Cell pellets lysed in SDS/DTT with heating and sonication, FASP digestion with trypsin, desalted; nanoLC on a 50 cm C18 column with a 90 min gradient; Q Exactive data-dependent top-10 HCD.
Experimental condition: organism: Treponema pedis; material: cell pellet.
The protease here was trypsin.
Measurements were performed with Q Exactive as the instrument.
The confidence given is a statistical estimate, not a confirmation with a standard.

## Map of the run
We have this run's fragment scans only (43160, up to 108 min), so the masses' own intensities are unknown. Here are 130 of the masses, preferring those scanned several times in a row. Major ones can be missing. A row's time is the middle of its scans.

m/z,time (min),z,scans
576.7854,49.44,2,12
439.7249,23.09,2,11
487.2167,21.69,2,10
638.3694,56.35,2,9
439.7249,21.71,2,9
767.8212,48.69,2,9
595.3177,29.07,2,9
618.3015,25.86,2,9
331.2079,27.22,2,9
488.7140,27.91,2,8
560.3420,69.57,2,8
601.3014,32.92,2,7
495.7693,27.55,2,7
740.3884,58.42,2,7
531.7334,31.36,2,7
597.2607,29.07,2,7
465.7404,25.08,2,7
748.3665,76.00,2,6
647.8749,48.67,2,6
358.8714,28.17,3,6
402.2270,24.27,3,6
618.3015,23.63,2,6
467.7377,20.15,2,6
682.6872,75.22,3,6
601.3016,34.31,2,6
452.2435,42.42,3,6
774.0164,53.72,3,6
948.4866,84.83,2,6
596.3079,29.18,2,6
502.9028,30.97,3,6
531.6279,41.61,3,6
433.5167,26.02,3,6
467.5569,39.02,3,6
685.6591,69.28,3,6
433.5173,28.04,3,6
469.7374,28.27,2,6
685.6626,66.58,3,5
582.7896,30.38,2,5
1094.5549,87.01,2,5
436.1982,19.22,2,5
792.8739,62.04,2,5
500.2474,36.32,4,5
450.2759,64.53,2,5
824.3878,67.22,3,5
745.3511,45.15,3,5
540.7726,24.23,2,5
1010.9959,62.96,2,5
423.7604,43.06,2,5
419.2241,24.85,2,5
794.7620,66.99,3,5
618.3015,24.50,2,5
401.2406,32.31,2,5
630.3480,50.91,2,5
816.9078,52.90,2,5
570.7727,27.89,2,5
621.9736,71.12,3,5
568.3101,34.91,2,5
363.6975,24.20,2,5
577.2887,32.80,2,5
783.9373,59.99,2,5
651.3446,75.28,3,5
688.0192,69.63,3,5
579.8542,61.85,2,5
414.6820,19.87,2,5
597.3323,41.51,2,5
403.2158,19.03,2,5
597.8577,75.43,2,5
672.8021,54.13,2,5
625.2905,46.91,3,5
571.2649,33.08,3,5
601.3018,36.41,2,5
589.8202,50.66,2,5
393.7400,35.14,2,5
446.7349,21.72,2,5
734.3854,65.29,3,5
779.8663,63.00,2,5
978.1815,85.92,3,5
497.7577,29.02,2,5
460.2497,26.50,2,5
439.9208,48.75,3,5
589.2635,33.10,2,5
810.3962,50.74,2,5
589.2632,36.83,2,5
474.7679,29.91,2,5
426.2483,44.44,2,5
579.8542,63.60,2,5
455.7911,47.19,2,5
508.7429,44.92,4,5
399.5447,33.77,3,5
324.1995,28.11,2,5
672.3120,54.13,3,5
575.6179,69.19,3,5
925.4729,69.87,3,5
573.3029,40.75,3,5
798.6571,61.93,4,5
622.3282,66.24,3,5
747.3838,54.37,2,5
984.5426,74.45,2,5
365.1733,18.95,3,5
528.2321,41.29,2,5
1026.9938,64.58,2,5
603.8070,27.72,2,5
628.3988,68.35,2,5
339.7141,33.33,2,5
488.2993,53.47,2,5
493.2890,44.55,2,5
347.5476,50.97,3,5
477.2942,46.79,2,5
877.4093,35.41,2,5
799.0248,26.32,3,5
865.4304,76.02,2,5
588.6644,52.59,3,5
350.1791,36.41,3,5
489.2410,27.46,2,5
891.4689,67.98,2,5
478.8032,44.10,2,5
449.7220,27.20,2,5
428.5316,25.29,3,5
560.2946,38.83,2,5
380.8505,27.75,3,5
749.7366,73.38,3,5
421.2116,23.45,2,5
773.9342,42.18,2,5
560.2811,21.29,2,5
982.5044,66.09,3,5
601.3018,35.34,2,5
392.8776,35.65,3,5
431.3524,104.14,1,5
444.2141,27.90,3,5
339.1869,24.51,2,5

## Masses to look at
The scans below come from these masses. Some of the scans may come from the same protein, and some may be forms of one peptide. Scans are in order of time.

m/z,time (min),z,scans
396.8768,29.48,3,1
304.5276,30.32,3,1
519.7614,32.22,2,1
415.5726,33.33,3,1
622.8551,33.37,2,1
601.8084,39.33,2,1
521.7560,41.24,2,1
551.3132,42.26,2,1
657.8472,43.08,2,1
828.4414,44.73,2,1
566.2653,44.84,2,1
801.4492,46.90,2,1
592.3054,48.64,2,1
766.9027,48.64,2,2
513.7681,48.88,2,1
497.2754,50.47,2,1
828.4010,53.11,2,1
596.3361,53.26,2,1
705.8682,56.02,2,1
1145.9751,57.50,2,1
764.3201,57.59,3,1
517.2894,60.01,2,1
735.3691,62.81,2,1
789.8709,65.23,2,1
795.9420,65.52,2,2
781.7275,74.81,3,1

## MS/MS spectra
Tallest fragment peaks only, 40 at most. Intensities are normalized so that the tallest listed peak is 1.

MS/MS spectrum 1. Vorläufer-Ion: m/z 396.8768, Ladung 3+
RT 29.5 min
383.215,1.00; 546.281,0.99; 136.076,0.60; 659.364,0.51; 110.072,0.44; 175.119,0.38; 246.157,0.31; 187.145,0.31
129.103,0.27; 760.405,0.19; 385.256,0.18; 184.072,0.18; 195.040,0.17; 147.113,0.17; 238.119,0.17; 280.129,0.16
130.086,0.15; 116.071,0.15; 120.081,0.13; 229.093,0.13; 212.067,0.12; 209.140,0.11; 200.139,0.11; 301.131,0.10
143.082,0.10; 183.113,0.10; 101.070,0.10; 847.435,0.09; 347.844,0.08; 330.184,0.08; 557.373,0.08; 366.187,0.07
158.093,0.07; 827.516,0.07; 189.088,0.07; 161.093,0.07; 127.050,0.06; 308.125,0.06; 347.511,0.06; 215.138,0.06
Peak assignments: y1 +R (175.119) | y2 +A (246.157) | y3 +H (383.215) | y4 +Y (546.281) | y5 +L (659.364) | y5++ (330.184) | y6 +T (760.405) | y7 +S (847.435) | b2 +NN (229.093) | y1-NH3 (158.093) | y3-NH3 (366.187) | b2-NH3 (212.067) | internal-ST-CO (161.093) | internal-TL-CO (187.145) | internal-ST (189.088) | internal-TL (215.138) | internal-YH (301.131) | imm. H (110.072) | imm. Y (136.076)
Putative peptide: NNLSTLYHAR (confidence 0.99)

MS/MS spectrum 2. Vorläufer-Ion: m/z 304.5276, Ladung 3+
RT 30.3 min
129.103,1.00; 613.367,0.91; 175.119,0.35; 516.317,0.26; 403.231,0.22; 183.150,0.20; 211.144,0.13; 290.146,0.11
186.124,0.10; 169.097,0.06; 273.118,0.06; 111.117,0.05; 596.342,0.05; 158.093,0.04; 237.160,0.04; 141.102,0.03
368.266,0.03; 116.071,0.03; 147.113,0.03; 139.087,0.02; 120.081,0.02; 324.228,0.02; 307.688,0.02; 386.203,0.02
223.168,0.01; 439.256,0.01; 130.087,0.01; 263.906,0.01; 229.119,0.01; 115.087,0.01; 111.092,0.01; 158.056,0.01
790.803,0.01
Peak assignments: y1 +R (175.119) | y2 +D (290.146) | y3 +I (403.231) | y4 +L (516.317) | y5 +P (613.367) | y1-NH3 (158.093) | y2-NH3 (273.118) | y3-NH3 (386.203) | y5-NH3 (596.342) | b3-H2O++ (141.102) | internal-PL-CO (183.150) | internal-GK (186.124) | internal-PL (211.144) | internal-ID (229.119) | internal-PLI (324.228) | internal-PLID (439.256)
Putative peptide: LGKPLIDR (confidence 0.99)

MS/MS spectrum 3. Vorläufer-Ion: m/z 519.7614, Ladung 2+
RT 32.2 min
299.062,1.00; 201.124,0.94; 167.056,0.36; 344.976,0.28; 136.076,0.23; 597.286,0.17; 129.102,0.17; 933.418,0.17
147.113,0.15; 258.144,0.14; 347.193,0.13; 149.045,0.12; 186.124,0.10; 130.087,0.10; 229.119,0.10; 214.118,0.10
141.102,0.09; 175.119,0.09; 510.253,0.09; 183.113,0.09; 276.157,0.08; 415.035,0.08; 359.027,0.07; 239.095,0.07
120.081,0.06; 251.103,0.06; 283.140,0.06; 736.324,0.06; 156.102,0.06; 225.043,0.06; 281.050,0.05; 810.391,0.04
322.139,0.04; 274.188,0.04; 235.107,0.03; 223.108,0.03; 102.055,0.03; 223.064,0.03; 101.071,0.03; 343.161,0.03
Peak assignments: y1 +K (147.113) | y2 +E (276.157) | y3 +A (347.193) | y4 +Y (510.253) | y5 +S (597.286) | y7 +NV (810.391) | b2 +DL (229.119) | b3 +N (343.161) | y1-H2O (129.102) | y1-NH3 (130.087) | y2-H2O (258.144) | a2 (201.124) | internal-SYA (322.139) | imm. E (102.055) | imm. Y (136.076)
Putative peptide: DLNVSYAEK (confidence 0.99)

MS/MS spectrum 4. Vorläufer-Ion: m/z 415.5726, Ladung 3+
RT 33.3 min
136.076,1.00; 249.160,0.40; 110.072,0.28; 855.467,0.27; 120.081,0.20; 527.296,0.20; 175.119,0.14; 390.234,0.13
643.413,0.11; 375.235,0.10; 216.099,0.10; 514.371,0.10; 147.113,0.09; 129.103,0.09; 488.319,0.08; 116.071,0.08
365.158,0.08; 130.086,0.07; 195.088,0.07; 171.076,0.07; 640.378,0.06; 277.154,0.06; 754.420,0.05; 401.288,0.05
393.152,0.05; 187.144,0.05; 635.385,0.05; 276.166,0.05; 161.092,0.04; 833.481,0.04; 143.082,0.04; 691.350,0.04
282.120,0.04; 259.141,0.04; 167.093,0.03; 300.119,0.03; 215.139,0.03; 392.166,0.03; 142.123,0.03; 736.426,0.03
Peak assignments: y1 +K (147.113) | y5 (527.296) | y6 +I (640.378) | y7 +N (754.420) | b2 +LY (277.154) | b3 +I (390.234) | b7 (855.467) | y1-H2O (129.103) | y1-NH3 (130.086) | b2-H2O (259.141) | a2 (249.160) | internal-HG-CO (167.093) | internal-IT-CO (187.144) | internal-HG (195.088) | internal-IT (215.139) | internal-TN (216.099) | internal-HGS (282.120) | imm. H (110.072) | imm. Y (136.076)
Putative peptide: LYITNIHGSVK (confidence 0.99)

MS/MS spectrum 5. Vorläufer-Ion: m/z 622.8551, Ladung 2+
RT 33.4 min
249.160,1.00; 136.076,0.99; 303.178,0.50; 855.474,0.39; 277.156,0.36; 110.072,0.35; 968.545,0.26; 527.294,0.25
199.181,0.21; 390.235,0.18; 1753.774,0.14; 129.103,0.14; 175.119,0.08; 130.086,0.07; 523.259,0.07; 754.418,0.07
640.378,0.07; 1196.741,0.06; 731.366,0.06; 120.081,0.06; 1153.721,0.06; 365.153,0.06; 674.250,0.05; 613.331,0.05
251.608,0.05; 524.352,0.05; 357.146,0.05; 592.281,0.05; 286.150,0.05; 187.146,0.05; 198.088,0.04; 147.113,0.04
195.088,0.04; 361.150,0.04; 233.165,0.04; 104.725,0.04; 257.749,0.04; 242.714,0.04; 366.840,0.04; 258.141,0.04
Same neutral mass as scan 4, in a different charge state and at about the same time. The peaks in common include scan 4's b2, b3, b7, y1, y5, y6 and y7.
Peak assignments: y1 +K (147.113) | y5 (527.294) | y6 +I (640.378) | y7 +N (754.418) | y9 +IT (968.545) | b2 +LY (277.156) | b3 +I (390.235) | b7 (855.474) | y1-H2O (129.103) | y1-NH3 (130.086) | a2 (249.160) | internal-HG (195.088) | imm. H (110.072) | imm. Y (136.076)
Putative peptide: LYITNIHGSVK (confidence 0.99)

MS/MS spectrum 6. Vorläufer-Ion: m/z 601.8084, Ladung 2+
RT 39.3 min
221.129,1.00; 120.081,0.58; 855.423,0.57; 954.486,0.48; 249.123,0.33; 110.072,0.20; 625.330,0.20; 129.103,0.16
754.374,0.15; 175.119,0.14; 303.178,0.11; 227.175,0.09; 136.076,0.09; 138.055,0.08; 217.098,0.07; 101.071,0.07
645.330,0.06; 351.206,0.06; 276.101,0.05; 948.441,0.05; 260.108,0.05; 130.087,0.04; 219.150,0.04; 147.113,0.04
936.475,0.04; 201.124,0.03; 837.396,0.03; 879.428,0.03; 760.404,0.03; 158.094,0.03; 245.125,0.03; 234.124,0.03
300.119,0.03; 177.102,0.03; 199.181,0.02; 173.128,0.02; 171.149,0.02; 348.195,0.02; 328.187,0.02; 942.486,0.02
Peak assignments: y1 +R (175.119) | y5 (625.330) | y6 +E (754.374) | y7 +T (855.423) | y8 +V (954.486) | b2 +TF (249.123) | b3 +V (348.195) | y1-NH3 (158.094) | y2-NH3 (245.125) | y8-H2O (936.475) | a2 (221.129) | internal-VT-CO (173.128) | internal-VT (201.124) | imm. F (120.081) | imm. Y (136.076)
Putative peptide: TFVTESYISR (confidence 0.99)

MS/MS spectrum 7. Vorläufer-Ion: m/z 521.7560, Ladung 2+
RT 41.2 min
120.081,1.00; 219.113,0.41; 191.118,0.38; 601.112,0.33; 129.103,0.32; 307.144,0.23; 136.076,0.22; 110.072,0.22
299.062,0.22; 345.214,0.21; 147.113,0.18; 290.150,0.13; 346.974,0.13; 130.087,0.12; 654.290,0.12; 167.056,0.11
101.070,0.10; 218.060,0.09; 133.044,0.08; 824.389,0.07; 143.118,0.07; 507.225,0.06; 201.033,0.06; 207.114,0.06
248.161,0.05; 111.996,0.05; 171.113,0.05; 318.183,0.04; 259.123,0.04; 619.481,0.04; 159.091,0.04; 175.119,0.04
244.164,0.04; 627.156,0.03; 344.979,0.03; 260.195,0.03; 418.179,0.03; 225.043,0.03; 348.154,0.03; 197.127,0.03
Peak assignments: y1 +K (147.113) | y2 +C(+57.02) (307.144) | y4 +AE (507.225) | y5 +F (654.290) | y7 +AV (824.389) | b2 +AF (219.113) | b3 +A (290.150) | y1-H2O (129.103) | y1-NH3 (130.087) | y3-H2O (418.179) | a2 (191.118) | internal-AV-CO (143.118) | internal-AV (171.113) | internal-FAV (318.183) | internal-FAE (348.154) | imm. F (120.081) | imm. C(cam) (133.044)
Putative peptide: AFAVFAEC(+57.02)K (confidence 0.99)

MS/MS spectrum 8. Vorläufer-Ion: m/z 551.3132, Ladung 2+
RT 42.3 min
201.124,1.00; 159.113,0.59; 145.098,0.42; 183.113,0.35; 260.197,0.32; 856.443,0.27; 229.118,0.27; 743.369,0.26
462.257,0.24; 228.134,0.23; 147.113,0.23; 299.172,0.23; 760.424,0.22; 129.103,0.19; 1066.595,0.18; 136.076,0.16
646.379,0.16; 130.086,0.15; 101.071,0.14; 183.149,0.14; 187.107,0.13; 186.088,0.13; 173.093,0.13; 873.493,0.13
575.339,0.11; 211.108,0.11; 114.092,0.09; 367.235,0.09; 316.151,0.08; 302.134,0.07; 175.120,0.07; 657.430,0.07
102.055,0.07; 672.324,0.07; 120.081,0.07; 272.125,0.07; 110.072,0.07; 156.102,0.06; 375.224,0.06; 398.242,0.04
Peak assignments: y1 +K (147.113) | y2 +I (260.197) | y3 +D (375.224) | y4 +S (462.257) | y5 +I (575.339) | y6 +A (646.379) | y7 +N (760.424) | b2 +EV (229.118) | y1-H2O (129.103) | y1-NH3 (130.086) | b2-H2O (211.108) | a1 (102.055) | a2 (201.124) | internal-NA (186.088) | internal-LN (228.134) | internal-LNA (299.172) | internal-ISD (316.151) | internal-VLNA (398.242)
Putative peptide: EVLNAISDIK (confidence 0.99)

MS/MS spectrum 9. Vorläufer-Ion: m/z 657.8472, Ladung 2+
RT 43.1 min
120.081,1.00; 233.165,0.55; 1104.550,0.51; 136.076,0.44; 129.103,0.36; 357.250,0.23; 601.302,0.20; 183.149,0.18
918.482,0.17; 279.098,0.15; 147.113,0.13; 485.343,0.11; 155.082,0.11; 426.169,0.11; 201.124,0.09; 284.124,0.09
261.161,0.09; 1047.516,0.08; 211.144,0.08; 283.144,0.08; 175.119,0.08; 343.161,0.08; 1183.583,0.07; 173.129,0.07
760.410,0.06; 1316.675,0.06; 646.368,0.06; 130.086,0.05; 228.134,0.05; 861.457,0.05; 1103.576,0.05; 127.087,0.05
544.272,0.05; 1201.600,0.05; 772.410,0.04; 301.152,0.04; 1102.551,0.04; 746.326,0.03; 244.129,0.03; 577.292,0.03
Peak assignments: y1 +R (175.119) | y5 (646.368) | y6 +N (760.410) | y7 +T (861.457) | y8 +G (918.482) | y9 +E (1047.516) | y10 +G (1104.550) | y11 +P (1201.600) | y11++ (601.302) | b2 +IP (211.144) | y10-NH3++ (544.272) | y11-H2O (1183.583) | a2 (183.149) | internal-PGE (284.124)
Putative peptide: IPGEGTNMLINR (confidence 0.99)

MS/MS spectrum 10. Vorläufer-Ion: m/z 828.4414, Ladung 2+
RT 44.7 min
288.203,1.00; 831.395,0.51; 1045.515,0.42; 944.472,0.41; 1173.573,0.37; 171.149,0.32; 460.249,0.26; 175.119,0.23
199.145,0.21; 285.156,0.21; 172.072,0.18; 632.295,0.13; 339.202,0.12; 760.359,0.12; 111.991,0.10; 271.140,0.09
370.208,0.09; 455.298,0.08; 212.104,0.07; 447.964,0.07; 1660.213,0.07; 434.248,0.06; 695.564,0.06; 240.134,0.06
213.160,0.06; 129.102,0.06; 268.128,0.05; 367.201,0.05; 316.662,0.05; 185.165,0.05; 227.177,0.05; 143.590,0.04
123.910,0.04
Peak assignments: y1 +R (175.119) | y2 +L (288.203) | y4 +GD (460.249) | y6 +GD (632.295) | y7 +Q (760.359) | y8 +A (831.395) | y9 +I (944.472) | y10 +T (1045.515) | y11 +Q (1173.573) | b2 +VV (199.145) | b4 +NG (370.208) | a2 (171.149) | internal-NG (172.072) | internal-VNG (271.140) | internal-NGL (285.156)
Putative peptide: VVNGLQTIAQGDGDLR (confidence 0.99)

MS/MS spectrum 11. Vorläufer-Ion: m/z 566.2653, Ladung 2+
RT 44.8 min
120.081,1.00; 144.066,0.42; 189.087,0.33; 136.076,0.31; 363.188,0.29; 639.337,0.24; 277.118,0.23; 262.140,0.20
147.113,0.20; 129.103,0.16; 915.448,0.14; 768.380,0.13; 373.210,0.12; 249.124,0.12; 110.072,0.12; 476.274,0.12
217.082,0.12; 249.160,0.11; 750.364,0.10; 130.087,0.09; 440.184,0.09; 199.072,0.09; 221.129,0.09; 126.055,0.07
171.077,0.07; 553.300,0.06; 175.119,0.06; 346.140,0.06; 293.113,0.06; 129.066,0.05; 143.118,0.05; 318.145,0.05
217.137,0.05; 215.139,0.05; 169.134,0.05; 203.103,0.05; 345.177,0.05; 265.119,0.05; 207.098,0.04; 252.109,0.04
Peak assignments: y1 +K (147.113) | y2 +D (262.140) | y3 +T (363.188) | y4 +L (476.274) | y5 +Y (639.337) | y6 +E (768.380) | y7 +F (915.448) | b2 +DT (217.082) | y1-H2O (129.103) | y1-NH3 (130.087) | y3-H2O (345.177) | y6-H2O (750.364) | b2-H2O (199.072) | b3-H2O (346.140) | a2 (189.087) | internal-LT (215.139) | internal-TF-CO (221.129) | internal-TF (249.124) | internal-EY-CO (265.119) | internal-FE (277.118) | internal-EY (293.113) | internal-FEY (440.184) | imm. F (120.081) | imm. Y (136.076)
Putative peptide: DTFEYLTDK (confidence 0.99)

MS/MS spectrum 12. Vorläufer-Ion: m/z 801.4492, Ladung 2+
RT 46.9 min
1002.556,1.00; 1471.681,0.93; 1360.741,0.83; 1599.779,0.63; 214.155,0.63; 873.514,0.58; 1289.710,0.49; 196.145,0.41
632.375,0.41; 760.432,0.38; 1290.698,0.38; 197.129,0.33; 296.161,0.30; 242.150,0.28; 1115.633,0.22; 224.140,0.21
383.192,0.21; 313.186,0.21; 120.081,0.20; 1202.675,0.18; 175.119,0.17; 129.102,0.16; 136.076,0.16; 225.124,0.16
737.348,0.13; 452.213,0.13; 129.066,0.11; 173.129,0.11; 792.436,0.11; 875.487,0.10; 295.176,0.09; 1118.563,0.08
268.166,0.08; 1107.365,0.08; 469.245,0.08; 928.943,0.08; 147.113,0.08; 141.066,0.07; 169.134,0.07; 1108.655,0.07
Peak assignments: y1 +R (175.119) | y6 (632.375) | y7 +Q (760.432) | y8 +L (873.514) | y9 +E (1002.556) | y10 +I (1115.633) | y11 +S (1202.675) | y12 +S (1289.710) | y13 +A (1360.741) | b2 +QL (242.150) | b3 +A (313.186) | b2-H2O (224.140) | b2-NH3 (225.124) | b3-H2O (295.176) | b3-NH3 (296.161) | b4-NH3 (383.192) | b5-H2O (469.245) | a2 (214.155) | precursor-H2O++ (792.436)
Putative peptide: QLASSIELQGTSVIR (confidence 0.99)

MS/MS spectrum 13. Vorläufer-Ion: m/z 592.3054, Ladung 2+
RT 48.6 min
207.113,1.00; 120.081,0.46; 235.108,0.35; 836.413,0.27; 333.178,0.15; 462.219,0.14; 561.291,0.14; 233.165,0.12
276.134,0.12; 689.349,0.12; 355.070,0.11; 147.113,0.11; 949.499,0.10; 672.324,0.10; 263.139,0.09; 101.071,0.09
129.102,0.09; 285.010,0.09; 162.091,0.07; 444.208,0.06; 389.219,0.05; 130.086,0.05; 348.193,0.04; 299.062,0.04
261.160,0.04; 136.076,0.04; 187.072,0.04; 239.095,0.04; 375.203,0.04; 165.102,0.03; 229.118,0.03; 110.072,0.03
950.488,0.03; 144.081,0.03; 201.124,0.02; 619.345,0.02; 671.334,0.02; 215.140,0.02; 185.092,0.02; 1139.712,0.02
Peak assignments: y1 +K (147.113) | y3 +GE (333.178) | y4 +E (462.219) | y5 +V (561.291) | y6 +Q (689.349) | y7 +F (836.413) | y8 +L (949.499) | b2 +SF (235.108) | b3 +L (348.193) | y1-H2O (129.102) | y1-NH3 (130.086) | y4-H2O (444.208) | y6-H2O (671.334) | y6-NH3 (672.324) | a2 (207.113) | internal-EG (187.072) | internal-VE-CO (201.124) | internal-VE (229.118) | internal-FL-CO (233.165) | internal-FL (261.160) | internal-FQ (276.134) | internal-FQV (375.203) | internal-LFQ (389.219) | imm. Q (101.071) | imm. F (120.081)
Putative peptide: SFLFQVEGEK (confidence 0.99)

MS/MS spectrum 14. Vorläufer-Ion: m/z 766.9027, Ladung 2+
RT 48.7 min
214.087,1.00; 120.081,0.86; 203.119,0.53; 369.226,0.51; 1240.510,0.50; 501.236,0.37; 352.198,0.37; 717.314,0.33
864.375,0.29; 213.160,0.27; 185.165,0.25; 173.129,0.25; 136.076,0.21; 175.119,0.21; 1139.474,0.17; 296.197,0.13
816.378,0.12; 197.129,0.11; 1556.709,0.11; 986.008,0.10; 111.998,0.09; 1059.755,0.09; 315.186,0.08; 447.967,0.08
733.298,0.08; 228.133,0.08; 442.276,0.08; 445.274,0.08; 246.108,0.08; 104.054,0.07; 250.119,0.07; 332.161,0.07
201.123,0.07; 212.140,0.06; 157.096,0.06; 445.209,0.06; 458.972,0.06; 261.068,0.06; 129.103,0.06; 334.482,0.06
Peak assignments: -
Putative peptide: none found

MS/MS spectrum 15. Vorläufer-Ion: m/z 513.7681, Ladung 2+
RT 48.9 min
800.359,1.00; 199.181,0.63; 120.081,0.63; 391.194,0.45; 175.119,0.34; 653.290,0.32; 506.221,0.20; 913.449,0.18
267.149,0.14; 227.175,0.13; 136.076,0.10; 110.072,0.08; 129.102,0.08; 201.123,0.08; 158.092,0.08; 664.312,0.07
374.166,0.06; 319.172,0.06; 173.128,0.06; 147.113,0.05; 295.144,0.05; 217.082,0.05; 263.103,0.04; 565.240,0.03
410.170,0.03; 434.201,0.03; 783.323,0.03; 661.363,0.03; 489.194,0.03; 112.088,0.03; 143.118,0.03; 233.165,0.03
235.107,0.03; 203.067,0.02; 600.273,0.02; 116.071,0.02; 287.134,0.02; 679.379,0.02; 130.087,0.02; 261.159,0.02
Peak assignments: y1 +R (175.119) | y3 +SE (391.194) | y4 +D (506.221) | y5 +F (653.290) | y6 +F (800.359) | y7 +I (913.449) | b2 +II (227.175) | y1-NH3 (158.092) | y2-NH3 (287.134) | y3-NH3 (374.166) | y4-NH3 (489.194) | y6-NH3 (783.323) | a2 (199.181) | internal-DS (203.067) | internal-SE (217.082) | internal-IF-CO (233.165) | internal-FD-CO (235.107) | internal-IF (261.159) | internal-FD (263.103) | internal-FF-CO (267.149) | internal-FF (295.144) | internal-FFD (410.170) | imm. R-NH3 (112.088) | imm. F (120.081)
Putative peptide: IIFFDSER (confidence 0.99)
Probable second peptide in the scan: ELHVSIPVVMDSGR [z=3] - y3 (319.172) | y4 (434.201) | y5 (565.240) | y6 (664.312) | b6 (679.379)

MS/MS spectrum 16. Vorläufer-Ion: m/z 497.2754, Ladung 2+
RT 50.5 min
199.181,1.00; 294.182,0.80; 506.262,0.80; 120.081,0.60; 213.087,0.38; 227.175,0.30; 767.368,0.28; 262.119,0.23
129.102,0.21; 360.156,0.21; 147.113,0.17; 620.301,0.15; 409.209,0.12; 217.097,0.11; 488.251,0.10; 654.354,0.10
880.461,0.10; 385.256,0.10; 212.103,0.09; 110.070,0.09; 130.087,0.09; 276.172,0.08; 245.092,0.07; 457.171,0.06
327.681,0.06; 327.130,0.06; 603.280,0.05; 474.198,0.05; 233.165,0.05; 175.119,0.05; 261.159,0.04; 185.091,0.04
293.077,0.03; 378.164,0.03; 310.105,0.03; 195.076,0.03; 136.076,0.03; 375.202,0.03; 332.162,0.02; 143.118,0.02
Peak assignments: y1 +K (147.113) | y2 +F (294.182) | y3 +D (409.209) | y4 +P (506.262) | y5 +N (620.301) | y6 +F (767.368) | y7 +L (880.461) | b2 +LL (227.175) | y1-H2O (129.102) | y1-NH3 (130.087) | y2-H2O (276.172) | y4-H2O (488.251) | y5-NH3 (603.280) | a2 (199.181) | internal-PD-CO (185.091) | internal-NP (212.103) | internal-PD (213.087) | internal-LF-CO (233.165) | internal-LF (261.159) | internal-FN (262.119) | internal-NPD (327.130) | internal-PDF (360.156) | internal-LFN (375.202) | internal-FNPD (474.198) | imm. F (120.081)
Putative peptide: LLFNPDFK (confidence 0.99)

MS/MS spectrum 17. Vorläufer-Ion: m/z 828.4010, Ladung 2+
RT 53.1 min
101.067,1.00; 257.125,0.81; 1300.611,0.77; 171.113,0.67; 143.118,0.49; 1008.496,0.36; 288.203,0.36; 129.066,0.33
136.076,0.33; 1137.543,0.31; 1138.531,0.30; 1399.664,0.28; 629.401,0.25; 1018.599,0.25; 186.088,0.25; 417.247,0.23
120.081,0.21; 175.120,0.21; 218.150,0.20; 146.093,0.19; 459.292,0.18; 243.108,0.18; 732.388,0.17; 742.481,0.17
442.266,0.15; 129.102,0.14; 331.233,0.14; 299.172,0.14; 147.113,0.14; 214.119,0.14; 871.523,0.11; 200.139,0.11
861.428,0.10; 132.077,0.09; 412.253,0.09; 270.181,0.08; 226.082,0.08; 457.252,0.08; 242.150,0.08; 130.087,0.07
Peak assignments: y1 +R (175.120) | y2 +I (288.203) | y3 +E (417.247) | y6 +SLD (732.388) | y7 +E (861.428) | y8 +F (1008.496) | y9 +E (1137.543) | y10 +Y (1300.611) | y11 +V (1399.664) | b2 +AG (129.066) | b3 +Q (257.125) | internal-GQ (186.088) | imm. F (120.081) | imm. Y (136.076)
Putative peptide: AGQVYEFESLDEIR (confidence 0.99)

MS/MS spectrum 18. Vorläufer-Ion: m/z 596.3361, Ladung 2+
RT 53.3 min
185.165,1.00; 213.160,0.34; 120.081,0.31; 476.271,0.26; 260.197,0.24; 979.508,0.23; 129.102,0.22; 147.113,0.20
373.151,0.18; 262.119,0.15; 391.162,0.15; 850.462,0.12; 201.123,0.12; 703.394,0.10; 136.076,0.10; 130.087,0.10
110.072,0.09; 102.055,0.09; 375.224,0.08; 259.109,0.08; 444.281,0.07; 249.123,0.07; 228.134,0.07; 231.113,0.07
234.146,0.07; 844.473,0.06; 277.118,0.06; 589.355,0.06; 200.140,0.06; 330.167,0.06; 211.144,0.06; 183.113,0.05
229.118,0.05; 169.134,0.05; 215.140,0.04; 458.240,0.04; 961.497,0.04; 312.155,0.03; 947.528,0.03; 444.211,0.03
Peak assignments: y1 +K (147.113) | y2 +L (260.197) | y3 +D (375.224) | y4 +T (476.271) | y5 +I (589.355) | y6 +N (703.394) | y7 +F (850.462) | y8 +E (979.508) | b2 +IV (213.160) | y1-H2O (129.102) | y1-NH3 (130.087) | y8-H2O (961.497) | a2 (185.165) | internal-NI-CO (200.140) | internal-VE-CO (201.123) | internal-IT (215.140) | internal-NI (228.134) | internal-VE (229.118) | internal-EF-CO (249.123) | internal-EF-H2O (259.109) | internal-FN (262.119) | internal-EF (277.118) | internal-ITD-H2O (312.155) | internal-ITD (330.167) | internal-EFN-H2O (373.151) | internal-EFN (391.162) | internal-NITD (444.211) | imm. E (102.055) | imm. F (120.081)
Putative peptide: IVEFNITDLK (confidence 0.99)

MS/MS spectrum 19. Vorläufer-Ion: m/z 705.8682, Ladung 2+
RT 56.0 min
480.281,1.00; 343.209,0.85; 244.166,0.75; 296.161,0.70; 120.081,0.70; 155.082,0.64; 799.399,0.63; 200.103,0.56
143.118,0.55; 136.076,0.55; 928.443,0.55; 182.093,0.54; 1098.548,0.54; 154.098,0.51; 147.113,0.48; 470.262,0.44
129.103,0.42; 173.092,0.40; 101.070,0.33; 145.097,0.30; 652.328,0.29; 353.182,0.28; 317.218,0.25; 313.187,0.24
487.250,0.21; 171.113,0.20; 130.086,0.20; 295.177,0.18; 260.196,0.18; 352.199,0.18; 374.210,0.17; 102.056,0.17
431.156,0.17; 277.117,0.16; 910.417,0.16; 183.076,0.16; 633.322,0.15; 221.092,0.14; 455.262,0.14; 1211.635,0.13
Peak assignments: y1 +K (147.113) | y2 +L (260.196) | y3 +G (317.218) | y4 +Y (480.281) | y6 +GD (652.328) | y7 +F (799.399) | y8 +E (928.443) | y10 +GI (1098.548) | y11 +L (1211.635) | b2 +QA (200.103) | b3 +L (313.187) | y1-H2O (129.103) | y1-NH3 (130.086) | y12-NH3++ (633.322) | b2-H2O (182.093) | b2-NH3 (183.076) | b3-H2O (295.177) | b3-NH3 (296.161) | b4-H2O (352.199) | b4-NH3 (353.182) | a1 (101.070) | internal-LG-CO (143.118) | internal-LG (171.113) | internal-YG (221.092) | internal-EF (277.117) | imm. E (102.056) | imm. F (120.081) | imm. Y (136.076)
Putative peptide: QALGIEFGDYGLK (confidence 0.99)

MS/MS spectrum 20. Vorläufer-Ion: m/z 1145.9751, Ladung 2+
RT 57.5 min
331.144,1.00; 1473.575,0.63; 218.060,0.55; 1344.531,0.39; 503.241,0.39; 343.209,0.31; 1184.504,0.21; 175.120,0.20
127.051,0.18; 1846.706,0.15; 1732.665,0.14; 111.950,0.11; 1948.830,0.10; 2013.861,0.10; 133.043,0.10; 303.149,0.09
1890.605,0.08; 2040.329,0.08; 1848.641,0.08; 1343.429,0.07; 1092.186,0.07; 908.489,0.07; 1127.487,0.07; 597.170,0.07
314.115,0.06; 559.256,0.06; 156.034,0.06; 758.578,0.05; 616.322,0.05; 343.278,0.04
Peak assignments: y1 +R (175.120) | y3 +PA (343.209) | y4 +C(+57.02) (503.241) | y5 +I (616.322) | y9 (1127.487) | y10 +G (1184.504) | y11 +C(+57.02) (1344.531) | y12 +E (1473.575) | y14 +C(+57.02)V (1732.665) | b2 +C(+57.02)G (218.060) | b3 +L (331.144) | b5 +LD (559.256) | a1 (133.043) | a3 (303.149)
Putative peptide: C(+57.02)GLLDC(+57.02)VEC(+57.02)GTC(+57.02)SYIC(+57.02)PAR (confidence 0.99)

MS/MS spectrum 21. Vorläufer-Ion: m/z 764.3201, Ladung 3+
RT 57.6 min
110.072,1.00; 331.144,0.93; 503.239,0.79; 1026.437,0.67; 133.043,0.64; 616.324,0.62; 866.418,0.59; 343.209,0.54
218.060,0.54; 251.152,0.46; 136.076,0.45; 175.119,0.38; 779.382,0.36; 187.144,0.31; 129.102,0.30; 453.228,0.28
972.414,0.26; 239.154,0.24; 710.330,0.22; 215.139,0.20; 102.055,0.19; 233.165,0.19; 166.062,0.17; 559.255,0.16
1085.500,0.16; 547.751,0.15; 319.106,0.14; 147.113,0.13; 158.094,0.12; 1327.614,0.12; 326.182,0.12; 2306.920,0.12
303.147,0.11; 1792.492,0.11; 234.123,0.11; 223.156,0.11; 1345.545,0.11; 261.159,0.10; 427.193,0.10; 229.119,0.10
Same neutral mass as scan 20, at another charge and at about the same time. Shared peaks include that scan's b2, b3, b5, y1, y3, y4 and y5.
Peak assignments: y1 +R (175.119) | y3 +PA (343.209) | y4 +C(+57.02) (503.239) | y5 +I (616.324) | y6 +Y (779.382) | y7 +S (866.418) | b2 +C(+57.02)G (218.060) | b3 +L (331.144) | b5 +LD (559.255) | y1-NH3 (158.094) | y3-NH3 (326.182) | a1 (133.043) | a3 (303.147) | internal-LD (229.119) | internal-C(+57.02)GT (319.106) | imm. E (102.055) | imm. Y (136.076)
Putative peptide: C(+57.02)GLLDC(+57.02)VEC(+57.02)GTC(+57.02)SYIC(+57.02)PAR (confidence 0.99)

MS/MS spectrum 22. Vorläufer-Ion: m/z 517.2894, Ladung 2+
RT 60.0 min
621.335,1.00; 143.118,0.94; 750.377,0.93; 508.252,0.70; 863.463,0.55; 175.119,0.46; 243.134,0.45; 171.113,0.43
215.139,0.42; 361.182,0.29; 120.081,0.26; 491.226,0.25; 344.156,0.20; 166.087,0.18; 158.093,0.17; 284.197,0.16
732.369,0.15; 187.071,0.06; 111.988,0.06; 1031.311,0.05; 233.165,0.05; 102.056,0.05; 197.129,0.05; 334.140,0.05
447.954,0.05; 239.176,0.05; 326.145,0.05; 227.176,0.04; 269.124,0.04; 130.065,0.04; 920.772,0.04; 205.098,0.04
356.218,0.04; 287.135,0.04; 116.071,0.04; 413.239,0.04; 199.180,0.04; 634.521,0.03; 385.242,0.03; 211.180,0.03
Peak assignments: y1 +R (175.119) | y3 +GE (361.182) | y4 +F (508.252) | y5 +I (621.335) | y6 +E (750.377) | y7 +L (863.463) | b2 +GL (171.113) | b3 +L (284.197) | b4 +E (413.239) | y1-NH3 (158.093) | y2-NH3 (287.135) | y3-NH3 (344.156) | y4-NH3 (491.226) | y6-H2O (732.369) | a2 (143.118) | a4 (385.242) | internal-GE (187.071) | internal-LL-CO (199.180) | internal-FG (205.098) | internal-LE-CO (215.139) | internal-LL (227.176) | internal-LE (243.134) | internal-FGE (334.140) | internal-LLE (356.218) | imm. E (102.056) | imm. F (120.081)
Putative peptide: GLLEIFGER (confidence 0.99)

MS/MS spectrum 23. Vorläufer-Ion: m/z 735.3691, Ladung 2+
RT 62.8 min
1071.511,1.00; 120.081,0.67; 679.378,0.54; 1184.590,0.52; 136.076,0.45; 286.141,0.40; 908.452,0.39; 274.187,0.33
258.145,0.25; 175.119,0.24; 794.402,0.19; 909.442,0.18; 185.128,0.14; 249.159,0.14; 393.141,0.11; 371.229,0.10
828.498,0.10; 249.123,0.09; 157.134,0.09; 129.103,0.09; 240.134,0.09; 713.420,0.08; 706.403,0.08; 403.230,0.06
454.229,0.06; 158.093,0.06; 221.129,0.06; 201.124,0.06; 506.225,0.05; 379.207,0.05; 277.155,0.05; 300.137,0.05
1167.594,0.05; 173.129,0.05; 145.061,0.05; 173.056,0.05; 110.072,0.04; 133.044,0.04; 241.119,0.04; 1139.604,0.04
Peak assignments: y1 +R (175.119) | y2 +V (274.187) | y3 +E (403.230) | y5 +YL (679.378) | y6 +D (794.402) | y7 +N (908.452) | y8 +Y (1071.511) | y9 +L (1184.590) | b2 +N(+0.98)G (173.056) | b3 +I (286.141) | y1-NH3 (158.093) | a2 (145.061) | a3 (258.145) | internal-LY-CO (249.159) | internal-LY (277.155) | internal-YND (393.141) | internal-LYND (506.225) | imm. Y (136.076)
Putative peptide: N(+0.98)GILYNDYLEVR (confidence 0.98)

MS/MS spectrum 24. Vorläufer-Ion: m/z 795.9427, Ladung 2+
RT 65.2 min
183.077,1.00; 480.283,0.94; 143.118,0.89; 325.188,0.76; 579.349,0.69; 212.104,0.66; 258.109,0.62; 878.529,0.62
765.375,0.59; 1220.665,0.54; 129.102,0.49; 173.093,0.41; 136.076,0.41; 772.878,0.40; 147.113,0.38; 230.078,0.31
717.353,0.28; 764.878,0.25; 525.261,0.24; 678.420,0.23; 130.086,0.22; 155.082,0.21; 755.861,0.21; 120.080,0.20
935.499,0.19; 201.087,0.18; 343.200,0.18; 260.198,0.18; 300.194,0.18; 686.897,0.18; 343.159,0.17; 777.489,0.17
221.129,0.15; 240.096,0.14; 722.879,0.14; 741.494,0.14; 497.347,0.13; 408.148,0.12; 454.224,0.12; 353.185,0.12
Peak assignments: y1 +K (147.113) | y2 +L (260.198) | y4 +GY (480.283) | y5 +V (579.349) | y6 +V (678.420) | y7 +V (777.489) | y8 +T (878.529) | b2 +EA (201.087) | b3 +G (258.109) | y1-H2O (129.102) | y1-NH3 (130.086) | y13-H2O++ (686.897) | b2-H2O (183.077) | b3-H2O (240.096) | b4-H2O (353.185) | a2 (173.093) | internal-ND (230.078) | internal-TVV (300.194) | internal-IND (343.159) | imm. Y (136.076)
Putative peptide: EAGINDITVVVGYLK (confidence 0.99)

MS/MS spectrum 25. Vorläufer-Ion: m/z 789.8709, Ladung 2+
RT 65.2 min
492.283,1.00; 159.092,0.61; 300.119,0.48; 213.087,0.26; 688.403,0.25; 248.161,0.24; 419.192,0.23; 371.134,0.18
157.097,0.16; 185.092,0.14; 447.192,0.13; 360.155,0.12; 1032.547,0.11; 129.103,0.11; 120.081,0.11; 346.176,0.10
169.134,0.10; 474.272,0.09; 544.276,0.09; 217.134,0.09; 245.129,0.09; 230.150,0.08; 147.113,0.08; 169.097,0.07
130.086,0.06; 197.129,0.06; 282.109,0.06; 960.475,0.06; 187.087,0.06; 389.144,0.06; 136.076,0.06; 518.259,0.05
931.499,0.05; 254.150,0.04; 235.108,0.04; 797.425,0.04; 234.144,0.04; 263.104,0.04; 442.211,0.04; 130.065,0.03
Peak assignments: y1 +K (147.113) | y2 +S (234.144) | y4 +YF (544.276) | y7 +GPV (797.425) | y8 +Y (960.475) | b3 +DSW (389.144) | y1-H2O (129.103) | y1-NH3 (130.086) | b3-H2O (371.134) | internal-GPV (254.150) | imm. F (120.081) | imm. Y (136.076) | imm. W (159.092)
Putative peptide: DSWVMYGPVYFSK (confidence 0.99)
Probable second peptide in the scan: SPDFVTGWPVPFTK [z=2] - b2 (185.092) | y2 (248.161) | b3 (300.119) | y4 (492.283) | y6 (688.403) | y8 (931.499) | y9 (1032.547)

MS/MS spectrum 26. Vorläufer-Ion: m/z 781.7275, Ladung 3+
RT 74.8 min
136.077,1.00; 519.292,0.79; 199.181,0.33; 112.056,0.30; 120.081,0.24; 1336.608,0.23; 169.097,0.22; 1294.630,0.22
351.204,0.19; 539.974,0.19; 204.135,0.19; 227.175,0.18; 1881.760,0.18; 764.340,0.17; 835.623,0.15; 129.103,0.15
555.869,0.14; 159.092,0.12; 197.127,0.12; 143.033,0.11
Peak assignments: y2 +GK (204.135) | y3 +F (351.204) | y5 +PA (519.292) | b2 +IL (227.175) | y1-H2O (129.103) | a2 (199.181) | internal-PA (169.097) | internal-VP (197.127) | imm. F (120.081) | imm. Y (136.077)
Putative peptide: ILFDMEQDGLLYTEGVPAFGK (confidence 0.60) / none of these (confidence 0.40)

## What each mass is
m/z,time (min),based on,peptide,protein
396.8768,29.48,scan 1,NNLSTLYHAR,Cholinephosphate cytidylyltransferase/choline kinase (S5ZJ69)
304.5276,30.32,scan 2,LGKPLIDR,rnfC
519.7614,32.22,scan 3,DLNVSYAEK,Methyl-accepting chemotaxis protein (S6A1F2)
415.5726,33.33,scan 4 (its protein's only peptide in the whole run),LYITNIHGSVK,Anti-sigma factor antagonist (A0AA87TEG5) (rests on one peptide)
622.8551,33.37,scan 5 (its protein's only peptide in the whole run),LYITNIHGSVK,Anti-sigma factor antagonist (A0AA87TEG5) (rests on one peptide)
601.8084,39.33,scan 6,TFVTESYISR,Methyl-accepting chemotaxis protein (S6A1F2)
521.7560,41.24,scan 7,AFAVFAEC(+57.02)K,Cholinephosphate cytidylyltransferase/choline kinase (S5ZJ69)
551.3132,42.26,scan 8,EVLNAISDIK,Methyl-accepting chemotaxis protein (S6A1F2)
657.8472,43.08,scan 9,IPGEGTNMLINR,Cholinephosphate cytidylyltransferase/choline kinase (S5ZJ69)
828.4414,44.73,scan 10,VVNGLQTIAQGDGDLR,Methyl-accepting chemotaxis protein (S6A1F2)
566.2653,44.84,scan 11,DTFEYLTDK,Cholinephosphate cytidylyltransferase/choline kinase (S5ZJ69)
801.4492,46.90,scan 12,QLASSIELQGTSVIR,Methyl-accepting chemotaxis protein (S6A1F2)
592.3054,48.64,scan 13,SFLFQVEGEK,Cholinephosphate cytidylyltransferase/choline kinase (S5ZJ69)
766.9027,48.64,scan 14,no label,-
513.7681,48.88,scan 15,IIFFDSER,Cholinephosphate cytidylyltransferase/choline kinase (S5ZJ69)
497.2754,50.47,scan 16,LLFNPDFK,Cholinephosphate cytidylyltransferase/choline kinase (S5ZJ69)
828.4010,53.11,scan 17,AGQVYEFESLDEIR,Cholinephosphate cytidylyltransferase/choline kinase (S5ZJ69)
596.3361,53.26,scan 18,IVEFNITDLK,Methyl-accepting chemotaxis protein (S6A1F2)
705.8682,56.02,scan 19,QALGIEFGDYGLK,Cholinephosphate cytidylyltransferase/choline kinase (S5ZJ69)
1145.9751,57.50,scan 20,C(+57.02)GLLDC(+57.02)VEC(+57.02)GTC(+57.02)SYIC(+57.02)PAR,rnfC
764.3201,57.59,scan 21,C(+57.02)GLLDC(+57.02)VEC(+57.02)GTC(+57.02)SYIC(+57.02)PAR,rnfC
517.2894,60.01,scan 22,GLLEIFGER,Cholinephosphate cytidylyltransferase/choline kinase (S5ZJ69)
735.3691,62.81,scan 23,N(+0.98)GILYNDYLEVR,Cholinephosphate cytidylyltransferase/choline kinase (S5ZJ69)
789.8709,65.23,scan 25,DSWVMYGPVYFSK,Cholinephosphate cytidylyltransferase/choline kinase (S5ZJ69)
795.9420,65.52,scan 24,EAGINDITVVVGYLK,Cholinephosphate cytidylyltransferase/choline kinase (S5ZJ69)
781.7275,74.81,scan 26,ILFDMEQDGLLYTEGVPAFGK (uncertain),"Cholinephosphate cytidylyltransferase/choline kinase (S5ZJ69), if the peptide is right"

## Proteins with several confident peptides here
- Scans 1, 7, 9, 11, 13, 15, 16, 17, 19, 22, 23, 24 and 25: 13 peptides of Cholinephosphate cytidylyltransferase/choline kinase (TPE_0059, S5ZJ69, Treponema pedis). These scans cover residues 74-82, 107-115, 126-149, 154-161, 164-173, 233-245, 289-302, 345-354, 359-370, 389-396, 456-467 and 573-585 of its 603 residues. Scan 26 may belong here too.
- Scans 2, 20 and 21: 2 peptides of Ion-translocating oxidoreductase complex subunit C (rnfC, A0A0B7GX01, Treponema phagedenis). These scans cover residues 286-293 and 408-426 of its 473 residues.
- Scans 3, 6, 8, 10, 12 and 18: 6 peptides of Methyl-accepting chemotaxis protein (TPE_2149, S6A1F2, Treponema pedis). These scans cover residues 41-49, 63-72, 99-108, 281-296, 390-404 and 572-581 of its 659 residues.